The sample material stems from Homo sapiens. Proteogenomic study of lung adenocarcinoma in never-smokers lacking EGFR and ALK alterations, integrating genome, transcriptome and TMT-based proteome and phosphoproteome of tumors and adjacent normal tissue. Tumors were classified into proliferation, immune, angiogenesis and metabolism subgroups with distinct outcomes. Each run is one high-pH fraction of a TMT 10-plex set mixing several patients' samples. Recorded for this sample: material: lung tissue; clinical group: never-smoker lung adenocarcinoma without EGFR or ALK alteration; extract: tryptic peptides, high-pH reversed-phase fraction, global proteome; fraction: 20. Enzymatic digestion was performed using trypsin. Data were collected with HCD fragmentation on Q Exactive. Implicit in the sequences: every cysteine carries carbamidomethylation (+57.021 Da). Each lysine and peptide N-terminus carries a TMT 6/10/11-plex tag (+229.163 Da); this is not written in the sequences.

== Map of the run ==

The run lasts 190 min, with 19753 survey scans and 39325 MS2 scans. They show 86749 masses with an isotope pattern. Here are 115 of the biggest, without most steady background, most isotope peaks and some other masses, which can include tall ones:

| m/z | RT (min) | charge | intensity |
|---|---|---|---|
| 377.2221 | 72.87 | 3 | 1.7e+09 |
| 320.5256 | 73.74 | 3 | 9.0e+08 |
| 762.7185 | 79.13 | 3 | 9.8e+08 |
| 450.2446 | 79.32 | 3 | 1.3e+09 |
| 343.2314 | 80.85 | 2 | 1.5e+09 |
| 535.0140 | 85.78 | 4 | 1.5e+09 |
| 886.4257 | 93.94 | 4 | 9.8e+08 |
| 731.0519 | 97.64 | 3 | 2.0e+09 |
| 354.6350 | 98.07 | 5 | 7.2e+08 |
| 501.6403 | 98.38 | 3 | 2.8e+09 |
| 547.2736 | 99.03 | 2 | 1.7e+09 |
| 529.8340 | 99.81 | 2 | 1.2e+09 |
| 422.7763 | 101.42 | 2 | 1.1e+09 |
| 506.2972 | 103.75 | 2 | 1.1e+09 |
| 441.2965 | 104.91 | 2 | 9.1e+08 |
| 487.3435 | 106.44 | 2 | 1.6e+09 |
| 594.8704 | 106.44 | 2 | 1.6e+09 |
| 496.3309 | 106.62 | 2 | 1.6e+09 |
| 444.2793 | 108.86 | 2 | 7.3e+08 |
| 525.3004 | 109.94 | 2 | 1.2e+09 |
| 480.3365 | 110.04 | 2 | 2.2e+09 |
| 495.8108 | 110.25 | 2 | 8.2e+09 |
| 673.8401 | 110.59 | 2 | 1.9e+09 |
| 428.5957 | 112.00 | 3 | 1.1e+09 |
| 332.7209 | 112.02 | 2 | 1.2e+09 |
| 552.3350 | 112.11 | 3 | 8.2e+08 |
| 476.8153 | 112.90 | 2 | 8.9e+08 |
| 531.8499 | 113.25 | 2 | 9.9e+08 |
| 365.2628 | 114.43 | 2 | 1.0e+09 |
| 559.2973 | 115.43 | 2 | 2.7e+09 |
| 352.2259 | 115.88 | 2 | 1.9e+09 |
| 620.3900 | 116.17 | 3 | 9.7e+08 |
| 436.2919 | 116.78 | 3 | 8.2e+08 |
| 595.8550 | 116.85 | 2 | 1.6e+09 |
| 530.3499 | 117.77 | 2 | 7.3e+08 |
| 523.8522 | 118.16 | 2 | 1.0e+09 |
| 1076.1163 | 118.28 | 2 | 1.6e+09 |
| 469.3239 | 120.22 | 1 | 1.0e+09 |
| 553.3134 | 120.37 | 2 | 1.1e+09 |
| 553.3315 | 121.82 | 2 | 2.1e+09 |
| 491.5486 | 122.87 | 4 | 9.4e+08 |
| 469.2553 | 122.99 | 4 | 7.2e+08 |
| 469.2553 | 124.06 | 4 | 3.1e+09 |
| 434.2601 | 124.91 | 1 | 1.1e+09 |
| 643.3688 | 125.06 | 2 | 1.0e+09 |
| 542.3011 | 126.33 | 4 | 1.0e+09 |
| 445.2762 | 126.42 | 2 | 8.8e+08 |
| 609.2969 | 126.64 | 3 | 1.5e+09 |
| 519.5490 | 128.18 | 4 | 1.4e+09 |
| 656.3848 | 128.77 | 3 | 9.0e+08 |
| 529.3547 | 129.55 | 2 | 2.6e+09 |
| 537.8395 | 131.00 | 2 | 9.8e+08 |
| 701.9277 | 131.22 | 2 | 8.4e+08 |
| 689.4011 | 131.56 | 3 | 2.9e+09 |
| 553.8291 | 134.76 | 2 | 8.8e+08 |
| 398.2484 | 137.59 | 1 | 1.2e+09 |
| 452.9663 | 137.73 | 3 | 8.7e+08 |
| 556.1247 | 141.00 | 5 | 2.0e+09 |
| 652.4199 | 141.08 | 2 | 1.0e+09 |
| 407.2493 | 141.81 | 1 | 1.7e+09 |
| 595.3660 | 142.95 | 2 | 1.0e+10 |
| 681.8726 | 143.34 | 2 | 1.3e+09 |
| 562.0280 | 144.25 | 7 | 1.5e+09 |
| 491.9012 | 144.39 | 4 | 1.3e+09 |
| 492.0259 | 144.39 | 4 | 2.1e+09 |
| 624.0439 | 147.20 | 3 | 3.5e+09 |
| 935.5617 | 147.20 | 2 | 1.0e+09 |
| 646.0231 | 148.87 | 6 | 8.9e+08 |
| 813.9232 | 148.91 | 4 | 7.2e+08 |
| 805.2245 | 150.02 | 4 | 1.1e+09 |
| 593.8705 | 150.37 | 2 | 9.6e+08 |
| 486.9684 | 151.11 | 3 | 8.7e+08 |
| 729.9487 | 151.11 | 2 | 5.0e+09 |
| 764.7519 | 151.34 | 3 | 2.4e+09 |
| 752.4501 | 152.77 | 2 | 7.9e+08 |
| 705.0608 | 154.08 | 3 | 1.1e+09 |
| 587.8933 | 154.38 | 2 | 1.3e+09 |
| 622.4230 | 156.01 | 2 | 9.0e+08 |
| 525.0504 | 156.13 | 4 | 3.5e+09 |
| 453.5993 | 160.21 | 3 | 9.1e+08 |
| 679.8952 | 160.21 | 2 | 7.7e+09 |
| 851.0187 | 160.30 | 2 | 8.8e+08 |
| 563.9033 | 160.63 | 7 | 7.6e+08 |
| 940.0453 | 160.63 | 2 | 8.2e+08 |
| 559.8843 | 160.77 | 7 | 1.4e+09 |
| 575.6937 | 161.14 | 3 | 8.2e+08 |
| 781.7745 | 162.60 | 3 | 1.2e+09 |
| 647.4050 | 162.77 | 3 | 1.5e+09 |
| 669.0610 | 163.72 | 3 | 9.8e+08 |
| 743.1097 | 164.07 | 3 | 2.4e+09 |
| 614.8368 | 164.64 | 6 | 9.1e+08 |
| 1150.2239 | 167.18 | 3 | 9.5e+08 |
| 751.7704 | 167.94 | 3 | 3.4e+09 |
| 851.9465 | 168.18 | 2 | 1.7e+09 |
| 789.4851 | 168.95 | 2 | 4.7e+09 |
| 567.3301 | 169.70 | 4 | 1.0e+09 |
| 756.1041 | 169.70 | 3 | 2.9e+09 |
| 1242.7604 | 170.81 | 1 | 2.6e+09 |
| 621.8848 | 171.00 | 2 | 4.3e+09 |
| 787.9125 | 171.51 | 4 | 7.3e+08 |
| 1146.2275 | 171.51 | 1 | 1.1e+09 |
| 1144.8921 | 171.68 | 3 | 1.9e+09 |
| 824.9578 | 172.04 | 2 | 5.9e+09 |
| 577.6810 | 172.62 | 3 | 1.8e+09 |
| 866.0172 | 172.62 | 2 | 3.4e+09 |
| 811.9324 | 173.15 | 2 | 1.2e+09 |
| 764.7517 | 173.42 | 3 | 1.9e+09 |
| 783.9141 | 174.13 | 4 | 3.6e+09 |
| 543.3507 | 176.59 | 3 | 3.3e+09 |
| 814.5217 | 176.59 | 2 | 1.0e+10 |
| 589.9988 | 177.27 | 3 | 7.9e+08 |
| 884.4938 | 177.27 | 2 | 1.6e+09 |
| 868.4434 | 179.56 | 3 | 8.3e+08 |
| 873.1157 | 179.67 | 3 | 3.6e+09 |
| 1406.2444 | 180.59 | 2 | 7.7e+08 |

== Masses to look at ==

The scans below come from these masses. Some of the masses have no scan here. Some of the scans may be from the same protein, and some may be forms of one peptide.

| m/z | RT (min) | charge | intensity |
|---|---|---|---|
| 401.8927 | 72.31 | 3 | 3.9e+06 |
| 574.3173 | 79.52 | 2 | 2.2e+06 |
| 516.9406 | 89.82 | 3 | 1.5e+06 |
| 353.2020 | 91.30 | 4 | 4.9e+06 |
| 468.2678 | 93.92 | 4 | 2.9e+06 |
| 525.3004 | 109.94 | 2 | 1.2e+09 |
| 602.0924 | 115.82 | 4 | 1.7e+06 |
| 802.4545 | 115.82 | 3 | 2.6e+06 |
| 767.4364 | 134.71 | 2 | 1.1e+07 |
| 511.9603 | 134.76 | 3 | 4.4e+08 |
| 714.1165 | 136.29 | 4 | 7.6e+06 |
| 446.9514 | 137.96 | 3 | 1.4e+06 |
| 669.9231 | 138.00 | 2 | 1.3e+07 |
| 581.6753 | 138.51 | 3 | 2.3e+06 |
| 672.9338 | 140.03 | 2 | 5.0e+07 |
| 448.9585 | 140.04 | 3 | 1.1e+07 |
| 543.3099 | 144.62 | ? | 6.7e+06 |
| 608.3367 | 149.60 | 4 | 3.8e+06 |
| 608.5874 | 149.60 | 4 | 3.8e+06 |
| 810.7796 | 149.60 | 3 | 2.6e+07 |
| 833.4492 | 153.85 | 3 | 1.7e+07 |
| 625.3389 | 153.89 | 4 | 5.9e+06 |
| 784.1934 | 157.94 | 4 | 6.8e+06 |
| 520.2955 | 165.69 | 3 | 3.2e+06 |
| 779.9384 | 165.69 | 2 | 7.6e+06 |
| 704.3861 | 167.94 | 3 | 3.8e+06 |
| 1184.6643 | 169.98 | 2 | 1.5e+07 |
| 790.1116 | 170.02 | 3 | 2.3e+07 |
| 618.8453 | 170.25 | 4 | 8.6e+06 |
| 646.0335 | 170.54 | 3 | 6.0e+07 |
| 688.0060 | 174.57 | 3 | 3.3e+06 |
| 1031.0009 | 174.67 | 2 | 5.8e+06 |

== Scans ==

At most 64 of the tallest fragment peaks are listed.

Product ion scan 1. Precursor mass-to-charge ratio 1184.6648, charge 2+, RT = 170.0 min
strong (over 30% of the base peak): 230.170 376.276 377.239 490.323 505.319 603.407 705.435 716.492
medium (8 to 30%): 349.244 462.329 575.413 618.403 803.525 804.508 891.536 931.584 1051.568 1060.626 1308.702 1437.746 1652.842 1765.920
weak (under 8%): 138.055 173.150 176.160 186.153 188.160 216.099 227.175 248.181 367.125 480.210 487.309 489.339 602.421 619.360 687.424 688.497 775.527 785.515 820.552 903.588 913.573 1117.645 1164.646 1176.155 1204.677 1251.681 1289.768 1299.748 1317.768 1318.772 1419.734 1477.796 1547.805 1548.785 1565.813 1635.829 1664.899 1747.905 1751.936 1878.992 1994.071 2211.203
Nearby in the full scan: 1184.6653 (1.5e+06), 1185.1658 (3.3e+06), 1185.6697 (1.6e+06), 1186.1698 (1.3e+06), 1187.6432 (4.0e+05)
Identified fragments:
ion	m/z
y1	376.276
y2	505.319
y3	618.403
y4	705.435
y5	804.508
y6	891.536
y7	1051.568
y8	1164.646
y9	1251.681
y10	1308.702
y11	1437.746
y12	1565.813
y13	1652.842
y14	1765.920
y15	1878.992
b1	377.239
b2	490.323
b3	603.407
b4	716.492
b5	803.525
b6	931.584
b7	1060.626
b8	1117.645
b9	1204.677
b10	1317.768
b11	1477.796
y2-18	487.309
y4-18	687.424
y11-18	1419.734
y12-17	1548.785
y14-18	1747.905
b5-18	785.515
b6-18	913.573
b10-18	1299.748
b12-17	1547.805
a1	349.244
a2	462.329
a3	575.413
a4	688.497
a5	775.527
a6	903.588
a10	1289.768
prec-17^2	1176.155
internal SQ	216.099
internal II	227.175
cleaved tag	230.170
b10 iso1	1318.772
Peptide call: FIILSQEGSLCSVSIEK (confident)
Source protein: Myosin light chain kinase, smooth muscle (MYLK, Q15746)

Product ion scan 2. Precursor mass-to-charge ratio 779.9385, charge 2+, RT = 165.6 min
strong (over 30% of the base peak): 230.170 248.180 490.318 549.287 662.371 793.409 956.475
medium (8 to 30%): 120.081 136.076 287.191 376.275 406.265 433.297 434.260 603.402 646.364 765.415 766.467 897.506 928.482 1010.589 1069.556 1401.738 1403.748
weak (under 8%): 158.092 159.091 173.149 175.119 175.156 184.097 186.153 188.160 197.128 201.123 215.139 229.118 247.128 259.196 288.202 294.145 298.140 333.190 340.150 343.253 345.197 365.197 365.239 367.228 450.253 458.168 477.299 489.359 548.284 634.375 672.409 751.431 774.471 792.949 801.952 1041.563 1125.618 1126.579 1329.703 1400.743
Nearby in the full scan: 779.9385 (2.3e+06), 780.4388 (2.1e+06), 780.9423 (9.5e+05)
Identified fragments:
ion	m/z
y1	376.275
y2	433.297
y3	490.318
y4	603.402
y5	766.467
y6	897.506
y7	1010.589
y8	1125.618
b1	287.191
b2	434.260
b3	549.287
b4	662.371
b5	793.409
b6	956.475
b7	1069.556
b8	1126.579
a1	259.196
a2	406.265
a4	634.375
a5	765.415
a6	928.482
a7	1041.563
internal DL-28	201.123
internal DL	229.118
immonium F	120.081
immonium Y	136.076
cleaved tag	230.170
Peptide call: GFDLMYIGGK (confident)
Source protein: Nephronectin (NPNT, Q6UXI9)

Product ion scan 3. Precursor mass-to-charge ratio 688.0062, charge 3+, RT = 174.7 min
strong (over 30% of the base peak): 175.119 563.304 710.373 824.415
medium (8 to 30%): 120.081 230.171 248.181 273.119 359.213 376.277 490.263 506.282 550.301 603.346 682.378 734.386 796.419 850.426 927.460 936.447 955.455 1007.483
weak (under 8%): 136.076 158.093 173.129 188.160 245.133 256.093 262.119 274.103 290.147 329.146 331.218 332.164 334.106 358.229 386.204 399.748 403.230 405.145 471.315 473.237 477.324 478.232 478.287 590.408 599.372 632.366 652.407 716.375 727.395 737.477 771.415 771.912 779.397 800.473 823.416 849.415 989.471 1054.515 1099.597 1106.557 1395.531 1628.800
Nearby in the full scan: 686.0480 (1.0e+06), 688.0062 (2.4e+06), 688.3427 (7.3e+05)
Identified fragments:
ion	m/z
y1	175.119
y2	290.147
y3	403.230
y4	490.263
y5	603.346
y6	734.386
y7	849.415
y8	936.447
y9	1007.483
y10	1106.557
b1	359.213
b2	506.282
b3	563.304
b4	710.373
b5	824.415
b6	955.455
y1-17	158.093
y2-17	273.119
y3-17	386.204
y4-17	473.237
y6-18	716.375
y9-18	989.471
a1	331.218
a2	478.287
a4	682.378
a5	796.419
a6	927.460
internal MI	245.133
internal ASD-18	256.093
internal FN	262.119
internal ASD	274.103
internal MIS	332.164
internal SDM	334.106
internal ASDM	405.145
immonium F	120.081
cleaved tag	230.171
y7 iso1	850.426
Peptide call: EFGFNMVASDMISLDR picked at isotope +1 (confident)
Source protein: N-acetylgalactosaminyltransferase 7 (GALNT7, Q86SF2)

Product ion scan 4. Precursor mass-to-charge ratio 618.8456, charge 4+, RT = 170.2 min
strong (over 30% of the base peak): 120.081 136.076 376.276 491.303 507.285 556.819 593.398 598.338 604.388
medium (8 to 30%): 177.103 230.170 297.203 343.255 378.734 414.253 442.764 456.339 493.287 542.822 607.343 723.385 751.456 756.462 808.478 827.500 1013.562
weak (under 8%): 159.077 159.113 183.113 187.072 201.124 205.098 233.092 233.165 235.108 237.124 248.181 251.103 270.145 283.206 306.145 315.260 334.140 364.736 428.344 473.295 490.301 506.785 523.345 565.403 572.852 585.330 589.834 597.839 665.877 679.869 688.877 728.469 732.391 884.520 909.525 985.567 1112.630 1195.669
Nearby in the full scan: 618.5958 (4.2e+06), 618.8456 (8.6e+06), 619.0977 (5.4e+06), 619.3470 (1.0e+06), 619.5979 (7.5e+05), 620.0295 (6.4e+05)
Identified fragments: nothing assigned
Peptide call: no peptide assigned

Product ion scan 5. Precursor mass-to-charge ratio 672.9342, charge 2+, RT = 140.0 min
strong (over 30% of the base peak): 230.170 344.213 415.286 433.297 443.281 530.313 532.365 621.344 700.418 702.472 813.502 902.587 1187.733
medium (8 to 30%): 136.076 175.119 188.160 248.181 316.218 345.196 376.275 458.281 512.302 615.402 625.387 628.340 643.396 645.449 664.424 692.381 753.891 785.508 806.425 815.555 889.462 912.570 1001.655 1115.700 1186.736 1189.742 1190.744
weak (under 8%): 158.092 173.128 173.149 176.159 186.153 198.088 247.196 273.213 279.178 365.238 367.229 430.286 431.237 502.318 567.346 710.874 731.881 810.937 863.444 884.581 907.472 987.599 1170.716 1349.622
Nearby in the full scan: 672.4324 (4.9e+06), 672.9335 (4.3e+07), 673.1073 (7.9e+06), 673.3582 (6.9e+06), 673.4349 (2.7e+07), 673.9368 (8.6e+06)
Identified fragments:
ion	m/z
y1	376.275
y2	433.297
y3	532.365
y4	645.449
y5	702.472
y6	815.555
y7	902.587
y8	1001.655
b1	344.213
b2	443.281
b3	530.313
b4	643.396
b5	700.418
b6	813.502
b7	912.570
y7-18	884.581
b3-18	512.302
b4-18	625.387
a1	316.218
a2	415.286
a3	502.318
a4	615.402
a6	785.508
prec-17^2	664.424
cleaved tag	230.170
Peptide call: NVSIGIVGK (confident)
Source protein: Proteasome subunit alpha type-1 (PSMA1, P25786)

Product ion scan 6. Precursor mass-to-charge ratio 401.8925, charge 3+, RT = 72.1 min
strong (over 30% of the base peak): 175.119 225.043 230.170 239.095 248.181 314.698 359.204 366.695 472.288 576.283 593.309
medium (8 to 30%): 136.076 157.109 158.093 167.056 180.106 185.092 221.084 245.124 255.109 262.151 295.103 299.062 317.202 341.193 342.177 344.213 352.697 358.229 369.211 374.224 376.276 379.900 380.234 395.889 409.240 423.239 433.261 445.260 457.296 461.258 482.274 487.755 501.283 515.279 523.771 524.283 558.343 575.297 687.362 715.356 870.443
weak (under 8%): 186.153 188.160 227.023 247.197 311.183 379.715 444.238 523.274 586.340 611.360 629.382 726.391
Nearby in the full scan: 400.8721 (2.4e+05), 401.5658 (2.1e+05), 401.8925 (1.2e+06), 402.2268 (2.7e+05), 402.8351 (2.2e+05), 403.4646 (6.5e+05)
Identified fragments:
ion	m/z
y1	175.119
y2	262.151
y3	359.204
y3^2	180.106
y4	472.288
y5^2	314.698
y8^2	444.238
b1	317.202
b2	374.224
b3	461.258
b4	576.283
b5^2	366.695
b6^2	423.239
b8^2	515.279
y1-18	157.109
y1-17	158.093
y2-17	245.124
y3-18	341.193
y3-17	342.177
y5-17	611.360
y6-17	726.391
y8-17	870.443
b5-17	715.356
a3	433.261
prec-18^3	395.889
internal PS	185.092
internal DRLP	482.274
cleaved tag	230.170
Peptide call: SGSDRLPSR (confident)
Source protein: Protein FAM83H (FAM83H, Q6ZRV2)

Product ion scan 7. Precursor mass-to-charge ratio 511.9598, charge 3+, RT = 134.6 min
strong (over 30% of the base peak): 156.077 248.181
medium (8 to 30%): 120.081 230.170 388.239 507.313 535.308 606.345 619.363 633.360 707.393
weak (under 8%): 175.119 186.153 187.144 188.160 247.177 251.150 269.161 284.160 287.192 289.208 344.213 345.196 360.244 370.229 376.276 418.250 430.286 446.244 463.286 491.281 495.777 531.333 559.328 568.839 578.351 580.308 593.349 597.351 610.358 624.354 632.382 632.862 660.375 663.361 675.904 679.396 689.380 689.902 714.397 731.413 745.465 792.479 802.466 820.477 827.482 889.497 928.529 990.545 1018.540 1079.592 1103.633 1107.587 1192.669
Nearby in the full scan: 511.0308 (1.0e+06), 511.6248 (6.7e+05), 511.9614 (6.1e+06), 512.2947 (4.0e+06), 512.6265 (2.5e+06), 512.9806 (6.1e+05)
Identified fragments:
ion	m/z
y1	376.276
y2	507.313
y3	578.351
y4	679.396
y5^2	418.250
b3	535.308
y6-17^2	491.281
immonium F	120.081
cleaved tag	230.170
Peptide call: FSAYRTAMK picked at isotope +1 (probable)
Source protein: Dystrophin (DMD, P11532) (or a close relative)

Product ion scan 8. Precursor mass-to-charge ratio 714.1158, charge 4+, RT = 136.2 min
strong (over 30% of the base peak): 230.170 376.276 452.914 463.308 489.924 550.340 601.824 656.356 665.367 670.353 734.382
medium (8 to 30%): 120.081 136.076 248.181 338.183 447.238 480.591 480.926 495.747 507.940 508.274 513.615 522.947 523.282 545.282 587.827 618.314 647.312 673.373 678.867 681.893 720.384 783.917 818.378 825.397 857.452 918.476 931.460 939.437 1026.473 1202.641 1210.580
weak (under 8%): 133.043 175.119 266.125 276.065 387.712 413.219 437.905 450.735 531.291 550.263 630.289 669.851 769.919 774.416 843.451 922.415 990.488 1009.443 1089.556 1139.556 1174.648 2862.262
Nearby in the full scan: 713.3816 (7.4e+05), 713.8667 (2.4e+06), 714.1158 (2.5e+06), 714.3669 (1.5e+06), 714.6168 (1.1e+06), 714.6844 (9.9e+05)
Identified fragments:
ion	m/z
y1	376.276
y2	463.308
y3	550.340
y4	665.367
y5	825.397
y6	939.437
y7	1026.473
y8	1139.556
b3	618.314
b4	774.416
b4^2	387.712
b6	990.488
b6^2	495.747
b7	1089.556
b7^2	545.282
b8	1202.641
b8^2	601.824
b9^2	670.353
b9^3	447.238
b10^2	734.382
b10^3	489.924
b11^2	783.917
b11^3	522.947
b12^2	857.452
y6-17	922.415
y7-17	1009.443
a8	1174.648
internal HQ	266.125
internal CD	276.065
immonium F	120.081
immonium C(cam)	133.043
cleaved tag	230.170
b11^3 iso1	523.282
Peptide call: CLDRSEVLHQVFISNCDSSK picked at isotope +1 (confident)
Source protein: N-acetylgalactosaminyltransferase 7 (GALNT7, Q86SF2)

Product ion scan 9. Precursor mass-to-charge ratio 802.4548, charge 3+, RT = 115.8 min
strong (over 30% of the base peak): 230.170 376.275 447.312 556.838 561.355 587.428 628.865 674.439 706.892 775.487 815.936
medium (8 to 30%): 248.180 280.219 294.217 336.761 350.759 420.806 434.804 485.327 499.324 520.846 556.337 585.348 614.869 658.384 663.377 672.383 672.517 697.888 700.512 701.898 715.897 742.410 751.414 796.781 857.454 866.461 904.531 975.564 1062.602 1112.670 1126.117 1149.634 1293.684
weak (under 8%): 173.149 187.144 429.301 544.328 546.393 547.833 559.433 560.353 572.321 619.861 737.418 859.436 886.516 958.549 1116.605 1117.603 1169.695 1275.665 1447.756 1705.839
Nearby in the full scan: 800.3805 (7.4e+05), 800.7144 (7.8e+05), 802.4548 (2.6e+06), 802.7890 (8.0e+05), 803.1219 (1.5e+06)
Identified fragments:
ion	m/z
y1	376.275
y2	447.312
y3	561.355
y4	674.439
y5	775.487
y6	904.531
y7	975.564
y8	1062.602
y9	1149.634
y11	1293.684
y15	1705.839
b1	587.428
b1^2	294.217
b2	700.512
b2^2	350.759
b4^2	434.804
b5^2	499.324
b6	1112.670
b6^2	556.838
b7	1169.695
b7^2	585.348
b8^2	628.865
b9^2	672.383
b10^2	715.897
b11^2	751.414
b12^2	815.936
b13^2	866.461
y2-18	429.301
y3-17	544.328
y6-18	886.516
y7-17	958.549
y11-18	1275.665
b6-18^2	547.833
b8-18^2	619.861
b9-18^2	663.377
b10-18^2	706.892
b11-18^2	742.410
b13-18^2	857.454
a1	559.433
a2	672.517
prec-17^3	796.781
cleaved tag	230.170
Peptide call: KLPAEN(deam)GSSSAETLNAK (confident)
Source protein: Myosin light chain kinase, smooth muscle (MYLK, Q15746)

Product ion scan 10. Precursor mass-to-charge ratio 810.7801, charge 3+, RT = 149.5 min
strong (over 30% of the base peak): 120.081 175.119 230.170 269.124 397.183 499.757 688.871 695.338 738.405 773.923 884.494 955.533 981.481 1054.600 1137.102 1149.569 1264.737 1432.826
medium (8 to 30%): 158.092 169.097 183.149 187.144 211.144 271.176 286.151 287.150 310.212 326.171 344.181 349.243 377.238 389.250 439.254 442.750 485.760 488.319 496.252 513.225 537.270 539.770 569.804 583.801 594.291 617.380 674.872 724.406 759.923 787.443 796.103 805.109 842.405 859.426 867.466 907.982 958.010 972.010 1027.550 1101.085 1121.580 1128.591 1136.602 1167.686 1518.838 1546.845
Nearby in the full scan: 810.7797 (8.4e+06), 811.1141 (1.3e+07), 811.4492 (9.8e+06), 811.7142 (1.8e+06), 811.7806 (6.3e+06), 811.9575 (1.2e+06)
Identified fragments:
ion	m/z
y1	175.119
y3	389.250
y4	488.319
y7	787.443
y8	884.494
y8^2	442.750
y9	955.533
y10	1054.600
y11	1167.686
y12	1264.737
y14	1432.826
y19^2	1027.550
b1	377.238
b2	537.270
b3	594.291
b4	695.338
b5	842.405
b6^2	499.757
b8^2	583.801
b10^2	688.871
b11^2	738.405
b12	1546.845
b12^2	773.923
b15^2	907.982
b16^2	972.010
y1-17	158.092
y2-17	271.176
y8-17	867.466
b6-17	981.481
b7-17^2	539.770
b8-17	1149.569
a1	349.243
a12	1518.838
prec-17^3	805.109
internal PA	169.097
internal PL-28	183.149
internal PL	211.144
internal PGN	269.124
internal PLV	310.212
internal PGNQ	397.183
internal PGNQV	496.252
immonium F	120.081
cleaved tag	230.170
Peptide call: FCGTFRPAPLVAPGNQVTLR (confident)
Source protein: Procollagen C-endopeptidase enhancer 1 (PCOLCE, Q15113)

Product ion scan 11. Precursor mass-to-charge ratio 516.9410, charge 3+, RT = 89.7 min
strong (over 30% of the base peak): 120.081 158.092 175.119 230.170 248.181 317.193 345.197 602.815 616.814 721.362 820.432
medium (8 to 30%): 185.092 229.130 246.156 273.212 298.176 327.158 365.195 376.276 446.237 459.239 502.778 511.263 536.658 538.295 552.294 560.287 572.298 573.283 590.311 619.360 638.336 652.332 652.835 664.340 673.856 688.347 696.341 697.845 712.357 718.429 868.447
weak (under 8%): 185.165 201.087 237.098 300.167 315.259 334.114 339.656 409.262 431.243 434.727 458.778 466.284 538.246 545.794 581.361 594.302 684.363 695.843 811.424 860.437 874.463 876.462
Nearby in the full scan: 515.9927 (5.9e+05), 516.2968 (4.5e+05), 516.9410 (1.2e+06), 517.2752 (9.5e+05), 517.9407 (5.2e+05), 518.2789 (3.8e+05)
Identified fragments:
ion	m/z
y1	175.119
y2	246.156
y3	317.193
y4	446.237
y6	664.340
y7	721.362
y8	820.432
y10^2	545.794
y11^2	602.815
b1	345.197
b2	459.239
b3	573.283
b4^2	365.195
b8^2	552.294
b9^2	616.814
b10^2	652.332
y1-17	158.092
y2-17	229.130
y3-17	300.167
y11-17^2	594.302
b4-17	712.357
b5-17	811.424
b6-17	868.447
b6-17^2	434.727
a2	431.243
prec-17^3	511.263
internal AE	201.087
immonium F	120.081
cleaved tag	230.170
b10^2 iso1	652.835
Peptide call: DNNRVGFAEAAR (confident)
Source protein: Cathepsin D (CTSD, P07339)

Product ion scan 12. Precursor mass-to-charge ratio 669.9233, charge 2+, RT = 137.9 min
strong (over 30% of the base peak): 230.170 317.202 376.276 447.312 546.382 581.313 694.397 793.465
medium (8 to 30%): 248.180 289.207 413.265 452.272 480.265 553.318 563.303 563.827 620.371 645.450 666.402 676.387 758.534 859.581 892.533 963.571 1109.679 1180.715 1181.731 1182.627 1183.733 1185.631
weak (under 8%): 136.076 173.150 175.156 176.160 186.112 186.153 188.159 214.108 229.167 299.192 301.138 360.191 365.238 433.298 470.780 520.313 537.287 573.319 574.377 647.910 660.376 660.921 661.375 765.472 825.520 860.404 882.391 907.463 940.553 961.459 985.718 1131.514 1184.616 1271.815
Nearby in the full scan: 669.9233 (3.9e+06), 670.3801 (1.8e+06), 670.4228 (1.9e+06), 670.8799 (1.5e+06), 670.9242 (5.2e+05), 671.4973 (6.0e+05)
Identified fragments:
ion	m/z
y1	376.276
y2	447.312
y3	546.382
y4	645.450
y5	758.534
y6	859.581
b1	317.202
b2	480.265
b3	581.313
b4	694.397
b5	793.465
b6	892.533
b7	963.571
b3-18	563.303
b4-18	676.387
a1	289.207
a2	452.272
a3	553.318
a4	666.402
a5	765.472
prec-18^2	660.921
immonium Y	136.076
cleaved tag	230.170
Peptide call: SYTLVVAK (confident)
Source protein: Band 4.1-like protein 2 (EPB41L2, O43491)

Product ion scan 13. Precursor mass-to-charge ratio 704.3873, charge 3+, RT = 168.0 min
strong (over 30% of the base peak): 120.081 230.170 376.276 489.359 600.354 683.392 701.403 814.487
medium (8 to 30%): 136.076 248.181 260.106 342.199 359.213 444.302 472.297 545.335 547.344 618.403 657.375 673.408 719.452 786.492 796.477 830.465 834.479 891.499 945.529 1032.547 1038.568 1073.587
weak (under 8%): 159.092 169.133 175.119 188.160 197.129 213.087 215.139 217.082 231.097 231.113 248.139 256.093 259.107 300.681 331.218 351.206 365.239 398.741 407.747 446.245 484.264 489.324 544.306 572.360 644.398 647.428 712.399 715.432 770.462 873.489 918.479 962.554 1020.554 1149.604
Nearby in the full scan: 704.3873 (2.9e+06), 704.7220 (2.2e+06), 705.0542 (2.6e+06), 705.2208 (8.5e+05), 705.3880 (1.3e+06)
Identified fragments:
ion	m/z
y1	376.276
y2	489.359
y3	618.403
y4	719.452
y5	834.479
y6	891.499
y7	1038.568
b1	359.213
b2	472.297
b3	600.354
b4	701.403
b5	814.487
b6	945.529
b7	1073.587
y6-18	873.489
y7-18	1020.554
y8-17	1149.604
b4-18	683.392
b5-18	796.477
a1	331.218
a2	444.302
a3	572.360
a4	673.408
a5	786.492
internal TL-18	197.129
internal TE-18	213.087
internal TL	215.139
internal DT	217.082
internal TE	231.097
internal MQ	260.106
immonium F	120.081
cleaved tag	230.170
Peptide call: EIQTLMQFGDTEIK (confident)
Source protein: Heat shock 70 kDa protein 12A (HSPA12A, O43301)

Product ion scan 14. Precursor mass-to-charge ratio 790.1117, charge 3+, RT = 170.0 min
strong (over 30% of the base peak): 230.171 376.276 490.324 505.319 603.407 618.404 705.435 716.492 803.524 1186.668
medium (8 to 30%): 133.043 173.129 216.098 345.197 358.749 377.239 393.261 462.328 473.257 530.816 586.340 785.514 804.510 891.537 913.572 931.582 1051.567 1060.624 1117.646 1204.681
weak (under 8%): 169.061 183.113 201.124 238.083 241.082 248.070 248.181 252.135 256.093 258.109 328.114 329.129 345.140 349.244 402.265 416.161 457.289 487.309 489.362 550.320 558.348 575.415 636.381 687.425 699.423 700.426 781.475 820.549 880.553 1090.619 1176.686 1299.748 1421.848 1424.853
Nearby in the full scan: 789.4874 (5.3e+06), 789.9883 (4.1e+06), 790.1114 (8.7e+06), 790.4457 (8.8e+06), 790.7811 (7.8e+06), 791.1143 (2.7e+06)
The same neutral mass as scan 1, in a different charge state and at about the same time. Shared peaks include that scan's b9, y1, y2, y3, y4, y5, y6 and y7.
Identified fragments:
ion	m/z
y1	376.276
y2	505.319
y3	618.404
y4	705.435
y5	804.510
y6	891.537
y7	1051.567
b1	377.239
b2	490.324
b3	603.407
b4	716.492
b5	803.524
b6	931.582
b7	1060.624
b8	1117.646
b9	1204.681
y2-18	487.309
y4-18	687.425
b5-18	785.514
b6-18	913.572
b9-18	1186.668
b10-18	1299.748
a1	349.244
a2	462.328
a3	575.415
a9	1176.686
internal LS-28	173.129
internal LS-18	183.113
internal LS	201.124
internal SQ	216.098
internal CS	248.070
internal QE	258.109
internal SQE	345.140
immonium C(cam)	133.043
cleaved tag	230.171
Peptide call: FIILSQEGSLCSVSIEK (confident)
Source protein: Myosin light chain kinase, smooth muscle (MYLK, Q15746)

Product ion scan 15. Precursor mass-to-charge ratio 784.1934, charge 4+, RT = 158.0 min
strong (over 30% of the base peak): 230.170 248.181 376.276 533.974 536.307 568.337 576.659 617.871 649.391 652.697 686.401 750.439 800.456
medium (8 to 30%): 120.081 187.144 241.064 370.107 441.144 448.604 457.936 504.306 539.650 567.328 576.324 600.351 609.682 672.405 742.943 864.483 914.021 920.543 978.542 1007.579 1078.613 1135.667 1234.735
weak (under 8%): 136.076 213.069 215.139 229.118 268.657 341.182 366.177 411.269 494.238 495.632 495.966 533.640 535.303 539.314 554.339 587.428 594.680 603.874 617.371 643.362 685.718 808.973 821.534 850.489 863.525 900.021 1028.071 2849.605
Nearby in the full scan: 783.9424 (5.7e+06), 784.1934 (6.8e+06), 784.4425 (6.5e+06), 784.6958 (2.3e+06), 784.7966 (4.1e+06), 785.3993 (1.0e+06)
Identified fragments:
ion	m/z
y1	376.276
y2	536.307
y2^2	268.657
y3	649.391
y4	750.439
y5	863.525
y6	920.543
y7	1007.579
y8	1078.613
b1	587.428
b3	821.534
b3^2	411.269
b4^2	504.306
b5	1135.667
b5^2	568.337
b6	1234.735
b6^2	617.871
b7^2	686.401
b7^3	457.936
b8^2	742.943
b8^3	495.632
b9^2	800.456
b9^3	533.974
b10^2	864.483
b10^3	576.659
b11^2	914.021
b11^3	609.682
b12^2	978.542
b12^3	652.697
b13^2	1028.071
b13^3	685.718
internal LT-28	187.144
internal LT	215.139
internal LD	229.118
internal HLD	366.177
internal HLDQ	494.238
immonium Y	136.076
cleaved tag	230.170
b8^3 iso1	495.966
Peptide call: KAYWQVHLDQVEVASGLTLCK picked at isotope +1 (confident)
Source protein: Cathepsin D (CTSD, P07339)

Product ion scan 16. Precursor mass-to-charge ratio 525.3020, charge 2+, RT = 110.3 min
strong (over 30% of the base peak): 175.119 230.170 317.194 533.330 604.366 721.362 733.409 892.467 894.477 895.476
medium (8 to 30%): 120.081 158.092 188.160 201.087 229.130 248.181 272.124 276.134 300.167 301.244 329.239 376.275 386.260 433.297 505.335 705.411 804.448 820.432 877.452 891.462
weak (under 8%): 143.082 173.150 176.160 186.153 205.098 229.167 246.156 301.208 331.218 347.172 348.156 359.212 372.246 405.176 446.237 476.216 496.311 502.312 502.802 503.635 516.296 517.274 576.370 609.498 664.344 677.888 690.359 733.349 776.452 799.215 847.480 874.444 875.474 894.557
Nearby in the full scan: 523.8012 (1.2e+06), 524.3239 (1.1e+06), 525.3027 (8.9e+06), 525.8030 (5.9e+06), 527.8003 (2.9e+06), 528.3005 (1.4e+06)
Against scan 11, the neutral mass is about 499.21 Da lighter. The peaks in common include that scan's y1, y2, y3, y4, y6 and y7.
Identified fragments:
ion	m/z
y1	175.119
y2	246.156
y3	317.194
y4	446.237
y5	517.274
y6	664.344
y7	721.362
b1	329.239
b2	386.260
b3	533.330
b4	604.366
b5	733.409
b6	804.448
y1-17	158.092
y2-17	229.130
y3-17	300.167
a1	301.244
a3	505.335
a4	576.370
a5	705.411
a6	776.452
prec-18^2	516.296
internal AA	143.082
internal AE	201.087
internal GF	205.098
internal AEA	272.124
internal GFA	276.134
internal FAE	348.156
internal GFAE	405.176
immonium F	120.081
cleaved tag	230.170
Peptide call: VGFAEAAR (confident)
Source protein: Cathepsin D (CTSD, P07339)

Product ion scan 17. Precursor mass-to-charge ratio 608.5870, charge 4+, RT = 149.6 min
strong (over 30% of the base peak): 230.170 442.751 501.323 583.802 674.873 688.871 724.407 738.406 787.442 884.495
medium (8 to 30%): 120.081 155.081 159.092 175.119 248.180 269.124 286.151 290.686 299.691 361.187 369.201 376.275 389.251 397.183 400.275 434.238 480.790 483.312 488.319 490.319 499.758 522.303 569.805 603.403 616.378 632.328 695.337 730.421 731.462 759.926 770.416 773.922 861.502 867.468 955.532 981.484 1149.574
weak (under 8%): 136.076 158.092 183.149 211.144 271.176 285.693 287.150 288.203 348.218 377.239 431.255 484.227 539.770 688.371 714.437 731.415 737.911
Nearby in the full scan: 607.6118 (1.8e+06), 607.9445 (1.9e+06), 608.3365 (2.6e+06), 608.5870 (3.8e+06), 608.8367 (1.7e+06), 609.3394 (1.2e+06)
Identified fragments:
ion	m/z
y1	175.119
y2	288.203
y3	389.251
y4	488.319
y5	616.378
y6	730.421
y7	787.442
y8	884.495
y8^2	442.751
y9	955.532
b1	377.239
b4	695.337
b6^2	499.758
b8^2	583.802
b9^2	632.328
b10^2	688.871
b11^2	738.406
b12^2	773.922
y1-17	158.092
y2-17	271.176
y7-17	770.416
y8-17	867.468
y8-17^2	434.238
b6-17	981.484
b7-17^2	539.770
b8-17	1149.574
internal PG	155.081
internal PL-28	183.149
internal PL	211.144
internal PGN	269.124
internal PGNQ	397.183
immonium F	120.081
cleaved tag	230.170
Peptide call: FCGTFRPAPLVAPGNQVTLR picked at isotope +1 (confident)
Source protein: Procollagen C-endopeptidase enhancer 1 (PCOLCE, Q15113)

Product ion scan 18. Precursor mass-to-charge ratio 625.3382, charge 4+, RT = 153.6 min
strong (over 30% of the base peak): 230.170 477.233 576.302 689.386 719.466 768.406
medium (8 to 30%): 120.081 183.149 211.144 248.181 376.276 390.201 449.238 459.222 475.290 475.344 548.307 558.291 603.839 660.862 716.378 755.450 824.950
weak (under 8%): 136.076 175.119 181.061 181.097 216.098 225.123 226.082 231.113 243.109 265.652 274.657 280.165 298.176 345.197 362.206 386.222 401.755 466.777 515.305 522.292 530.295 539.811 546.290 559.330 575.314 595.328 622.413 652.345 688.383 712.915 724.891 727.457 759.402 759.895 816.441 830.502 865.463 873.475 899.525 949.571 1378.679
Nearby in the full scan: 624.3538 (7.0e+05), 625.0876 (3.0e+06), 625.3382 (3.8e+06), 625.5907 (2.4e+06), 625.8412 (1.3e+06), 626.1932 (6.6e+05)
Identified fragments:
ion	m/z
y1	376.276
y2	475.344
y3	622.413
y4	719.466
b1	390.201
b2	477.233
b3	576.302
b4	689.386
b6	899.525
y6-64	949.571
b2-18	459.222
b3-18	558.291
a1	362.206
a2	449.238
a3	548.307
internal LP-28	183.149
internal LP	211.144
internal SQ	216.098
internal QN	243.109
internal PLS-18	280.165
internal PLS	298.176
immonium F	120.081
cleaved tag	230.170
Peptide call: CSVLPLSQNQEFM(ox)PFVK (probable)
Source protein: Glycine--tRNA ligase (GARS1, P41250)

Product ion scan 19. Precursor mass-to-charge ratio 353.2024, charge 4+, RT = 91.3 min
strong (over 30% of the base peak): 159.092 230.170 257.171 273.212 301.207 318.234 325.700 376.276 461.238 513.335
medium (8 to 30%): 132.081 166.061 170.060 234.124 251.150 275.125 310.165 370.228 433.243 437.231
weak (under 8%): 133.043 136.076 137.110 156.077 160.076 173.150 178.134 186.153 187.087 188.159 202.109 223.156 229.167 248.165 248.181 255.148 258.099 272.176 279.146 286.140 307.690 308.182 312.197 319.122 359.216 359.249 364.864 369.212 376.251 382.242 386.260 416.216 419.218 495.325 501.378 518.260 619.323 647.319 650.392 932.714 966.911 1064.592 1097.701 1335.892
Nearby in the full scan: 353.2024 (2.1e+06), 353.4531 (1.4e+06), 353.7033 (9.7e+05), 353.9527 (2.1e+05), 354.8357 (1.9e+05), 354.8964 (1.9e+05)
Identified fragments:
ion	m/z
y1	376.276
y2	513.335
y2^2	257.171
y3	650.392
y3^2	325.700
y4^2	382.242
b1	301.207
b2	461.238
b3	647.319
y1-17	359.249
y2-18	495.325
a1	273.212
a2	433.243
a3	619.323
internal IH-28	223.156
internal IH	251.150
internal HH	275.125
internal WIH	437.231
immonium C(cam)	133.043
immonium W	159.092
cleaved tag	230.170
Peptide call: ACWIHHK (confident)
Source protein: Cathepsin D (CTSD, P07339)

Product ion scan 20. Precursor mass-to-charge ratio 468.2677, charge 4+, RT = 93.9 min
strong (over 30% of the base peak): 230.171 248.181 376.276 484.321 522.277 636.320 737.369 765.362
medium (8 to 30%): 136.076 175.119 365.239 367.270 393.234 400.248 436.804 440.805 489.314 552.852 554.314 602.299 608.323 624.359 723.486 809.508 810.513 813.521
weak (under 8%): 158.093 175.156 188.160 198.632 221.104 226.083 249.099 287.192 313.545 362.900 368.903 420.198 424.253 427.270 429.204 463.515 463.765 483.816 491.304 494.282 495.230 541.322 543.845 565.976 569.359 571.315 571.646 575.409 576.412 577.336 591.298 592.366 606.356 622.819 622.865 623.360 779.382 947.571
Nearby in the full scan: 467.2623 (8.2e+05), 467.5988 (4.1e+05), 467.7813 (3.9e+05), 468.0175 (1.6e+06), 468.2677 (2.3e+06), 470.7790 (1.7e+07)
Identified fragments:
ion	m/z
y1	376.276
y2^2	367.270
y3^2	440.805
y4^2	484.321
y5^2	552.852
y5^3	368.903
b1	393.234
b2	522.277
b3	636.320
b4	765.362
b6^2	495.230
y5-18^2	543.845
a1	365.239
a2	494.282
a3	608.323
a4	737.369
prec-18^4	463.515
prec-17^4	463.765
internal SFK	592.366
immonium Y	136.076
cleaved tag	230.171
Peptide call: YENEHSFKK picked at isotope +1 (confident)
Source protein: Keratin, type I cytoskeletal 23 (KRT23, Q9C075) (or a close relative), a common contaminant

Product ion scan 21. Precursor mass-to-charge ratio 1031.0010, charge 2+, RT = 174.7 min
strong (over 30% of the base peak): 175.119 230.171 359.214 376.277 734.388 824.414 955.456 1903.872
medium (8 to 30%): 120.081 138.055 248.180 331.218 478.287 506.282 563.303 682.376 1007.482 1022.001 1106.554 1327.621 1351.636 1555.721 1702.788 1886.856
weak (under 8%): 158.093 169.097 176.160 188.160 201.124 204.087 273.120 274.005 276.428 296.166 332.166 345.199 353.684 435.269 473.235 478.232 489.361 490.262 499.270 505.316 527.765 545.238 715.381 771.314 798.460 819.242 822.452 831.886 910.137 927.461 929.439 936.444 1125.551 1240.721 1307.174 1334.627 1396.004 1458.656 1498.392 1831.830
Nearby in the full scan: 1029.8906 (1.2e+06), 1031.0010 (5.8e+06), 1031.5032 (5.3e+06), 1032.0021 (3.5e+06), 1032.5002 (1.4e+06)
Identified fragments:
ion	m/z
y1	175.119
y4	490.262
y6	734.388
y8	936.444
y9	1007.482
y10	1106.554
y12	1351.636
y14	1555.721
y15	1702.788
b1	359.214
b2	506.282
b3	563.303
b5	824.414
b6	955.456
b8	1125.551
b10	1327.621
b11	1458.656
y1-17	158.093
y2-17	273.120
y4-17	473.235
a1	331.218
a2	478.287
a6	927.461
prec-18^2	1022.001
internal IS	201.124
internal MIS	332.166
immonium F	120.081
cleaved tag	230.171
Peptide call: EFGFNMVASDMISLDR (confident)
Source protein: N-acetylgalactosaminyltransferase 7 (GALNT7, Q86SF2)

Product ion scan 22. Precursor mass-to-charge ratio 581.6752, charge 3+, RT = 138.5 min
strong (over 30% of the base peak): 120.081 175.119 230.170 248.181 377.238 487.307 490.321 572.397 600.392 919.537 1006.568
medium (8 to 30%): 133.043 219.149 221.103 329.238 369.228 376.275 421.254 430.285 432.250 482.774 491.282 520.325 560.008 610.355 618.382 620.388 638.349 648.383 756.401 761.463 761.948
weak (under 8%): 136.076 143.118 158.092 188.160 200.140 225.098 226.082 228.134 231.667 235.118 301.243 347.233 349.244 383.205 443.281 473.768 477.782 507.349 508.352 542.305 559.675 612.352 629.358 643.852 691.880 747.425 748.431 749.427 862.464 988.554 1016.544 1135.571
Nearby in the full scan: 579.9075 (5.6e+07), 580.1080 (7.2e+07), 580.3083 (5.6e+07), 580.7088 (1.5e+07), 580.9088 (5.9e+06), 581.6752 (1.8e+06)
Identified fragments:
ion	m/z
y1	175.119
y3	421.254
y4	520.325
y5	648.383
y6	761.463
y8	919.537
y9	1006.568
b1	329.238
b2	430.285
b3	487.307
b4	600.392
b5^2	369.228
b10^2	612.352
y1-17	158.092
y9-18	988.554
b7-18^2	432.250
b8-18^2	482.774
a1	301.243
a4	572.397
internal QV-28	200.140
internal HS	225.098
internal QV	228.134
immonium F	120.081
cleaved tag	230.170
Peptide call: VTGLHSGTLQVFVR (confident)
Source protein: Nephronectin (NPNT, Q6UXI9)

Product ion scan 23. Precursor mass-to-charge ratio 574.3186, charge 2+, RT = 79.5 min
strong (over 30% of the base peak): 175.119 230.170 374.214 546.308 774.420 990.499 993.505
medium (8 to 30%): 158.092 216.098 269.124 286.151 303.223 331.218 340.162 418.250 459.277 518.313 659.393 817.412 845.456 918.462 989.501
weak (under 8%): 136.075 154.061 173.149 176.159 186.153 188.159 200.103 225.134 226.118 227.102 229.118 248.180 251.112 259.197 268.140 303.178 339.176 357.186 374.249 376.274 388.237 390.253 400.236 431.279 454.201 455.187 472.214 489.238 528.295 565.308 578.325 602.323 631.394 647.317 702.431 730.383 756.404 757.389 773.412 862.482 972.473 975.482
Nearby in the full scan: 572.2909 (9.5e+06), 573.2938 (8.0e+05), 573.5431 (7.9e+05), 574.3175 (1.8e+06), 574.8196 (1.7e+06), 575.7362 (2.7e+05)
Identified fragments:
ion	m/z
y1	175.119
y2	303.178
y3	374.214
y4	489.238
y5	602.323
y6	730.383
y7	817.412
b1	331.218
b2	418.250
b3	546.308
b4	659.393
b5	774.420
b6	845.456
y1-17	158.092
y2-17	286.151
y3-17	357.186
y4-17	472.214
b2-18	400.236
b3-18	528.295
b5-18	756.404
b5-17	757.389
a1	303.223
a2	390.253
a3	518.313
a4	631.394
prec-18^2	565.308
internal AQ	200.103
internal SQ	216.098
internal ID	229.118
cleaved tag	230.170
Peptide call: TSQIDAQR (confident)
Source protein: THO complex subunit 4 (ALYREF, Q86V81)

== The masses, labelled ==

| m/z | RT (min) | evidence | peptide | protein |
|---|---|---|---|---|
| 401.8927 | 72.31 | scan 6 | SGSDRLPSR | FAM83H |
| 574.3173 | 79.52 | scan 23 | TSQIDAQR | ALYREF |
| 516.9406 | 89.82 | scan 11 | DNNRVGFAEAAR | CTSD |
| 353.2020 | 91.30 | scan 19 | ACWIHHK | CTSD |
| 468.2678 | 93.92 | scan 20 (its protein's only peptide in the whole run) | YENEHSFKK picked at isotope +1 | KRT23 (or a close relative), a contaminant (rests on one peptide) |
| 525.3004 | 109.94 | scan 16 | VGFAEAAR | CTSD |
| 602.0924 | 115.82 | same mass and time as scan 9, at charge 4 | KLPAEN(deam)GSSSAETLNAK | MYLK |
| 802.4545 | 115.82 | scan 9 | KLPAEN(deam)GSSSAETLNAK | MYLK |
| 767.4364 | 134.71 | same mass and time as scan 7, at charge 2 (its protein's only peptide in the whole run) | FSAYRTAMK picked at isotope +1 | DMD (or a close relative) (rests on one peptide) |
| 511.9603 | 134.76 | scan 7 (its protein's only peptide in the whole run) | FSAYRTAMK picked at isotope +1 | DMD (or a close relative) (rests on one peptide) |
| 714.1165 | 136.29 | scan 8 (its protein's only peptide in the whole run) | CLDRSEVLHQVFISNCDSSK picked at isotope +1 | GALNT7 (rests on one peptide) |
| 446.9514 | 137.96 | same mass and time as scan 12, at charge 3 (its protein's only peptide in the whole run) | SYTLVVAK | EPB41L2 (rests on one peptide) |
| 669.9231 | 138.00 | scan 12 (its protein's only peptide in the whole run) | SYTLVVAK | EPB41L2 (rests on one peptide) |
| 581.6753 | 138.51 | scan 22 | VTGLHSGTLQVFVR | NPNT |
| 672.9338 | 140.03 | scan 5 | NVSIGIVGK | PSMA1 |
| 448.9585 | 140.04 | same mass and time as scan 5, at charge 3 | NVSIGIVGK | PSMA1 |
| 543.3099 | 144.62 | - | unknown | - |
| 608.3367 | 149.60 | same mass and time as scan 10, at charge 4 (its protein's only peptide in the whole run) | FCGTFRPAPLVAPGNQVTLR | PCOLCE (rests on one peptide) |
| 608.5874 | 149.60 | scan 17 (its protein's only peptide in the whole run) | FCGTFRPAPLVAPGNQVTLR picked at isotope +1 | PCOLCE (rests on one peptide) |
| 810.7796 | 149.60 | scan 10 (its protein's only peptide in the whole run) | FCGTFRPAPLVAPGNQVTLR | PCOLCE (rests on one peptide) |
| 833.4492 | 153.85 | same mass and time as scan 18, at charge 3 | CSVLPLSQNQEFM(ox)PFVK | GARS1 |
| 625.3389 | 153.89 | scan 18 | CSVLPLSQNQEFM(ox)PFVK | GARS1 |
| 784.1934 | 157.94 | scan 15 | KAYWQVHLDQVEVASGLTLCK picked at isotope +1 | CTSD |
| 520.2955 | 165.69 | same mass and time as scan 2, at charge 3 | GFDLMYIGGK | NPNT |
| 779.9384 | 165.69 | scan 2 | GFDLMYIGGK | NPNT |
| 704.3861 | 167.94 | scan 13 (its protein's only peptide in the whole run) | EIQTLMQFGDTEIK | HSPA12A (rests on one peptide) |
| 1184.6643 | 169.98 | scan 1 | FIILSQEGSLCSVSIEK | MYLK |
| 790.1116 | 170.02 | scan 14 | FIILSQEGSLCSVSIEK | MYLK |
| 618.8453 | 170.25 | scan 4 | unknown | - |
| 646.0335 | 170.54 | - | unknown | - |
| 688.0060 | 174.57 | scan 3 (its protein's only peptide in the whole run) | EFGFNMVASDMISLDR picked at isotope +1 | GALNT7 (rests on one peptide) |
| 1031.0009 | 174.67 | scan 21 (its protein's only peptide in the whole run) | EFGFNMVASDMISLDR | GALNT7 (rests on one peptide) |

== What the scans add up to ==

- Scans 1, 9 and 14: 2 peptides of Myosin light chain kinase, smooth muscle (MYLK, Q15746). These scans cover residues 990-1006 and 1143-1159 of its 1914 residues.
- Scans 2 and 22: 2 peptides of Nephronectin (NPNT, Q6UXI9). These scans cover residues 200-209 and 489-502 of its 565 residues.
- Scans 3, 8 and 21: 2 peptides of N-acetylgalactosaminyltransferase 7 (GALNT7, Q86SF2). These scans cover residues 172-187 and 625-644 of its 657 residues.
- Scans 11, 15, 16 and 19: 4 peptides of Cathepsin D (CTSD, P07339). These scans cover residues 116-122, 267-287 and 400-411 of its 412 residues.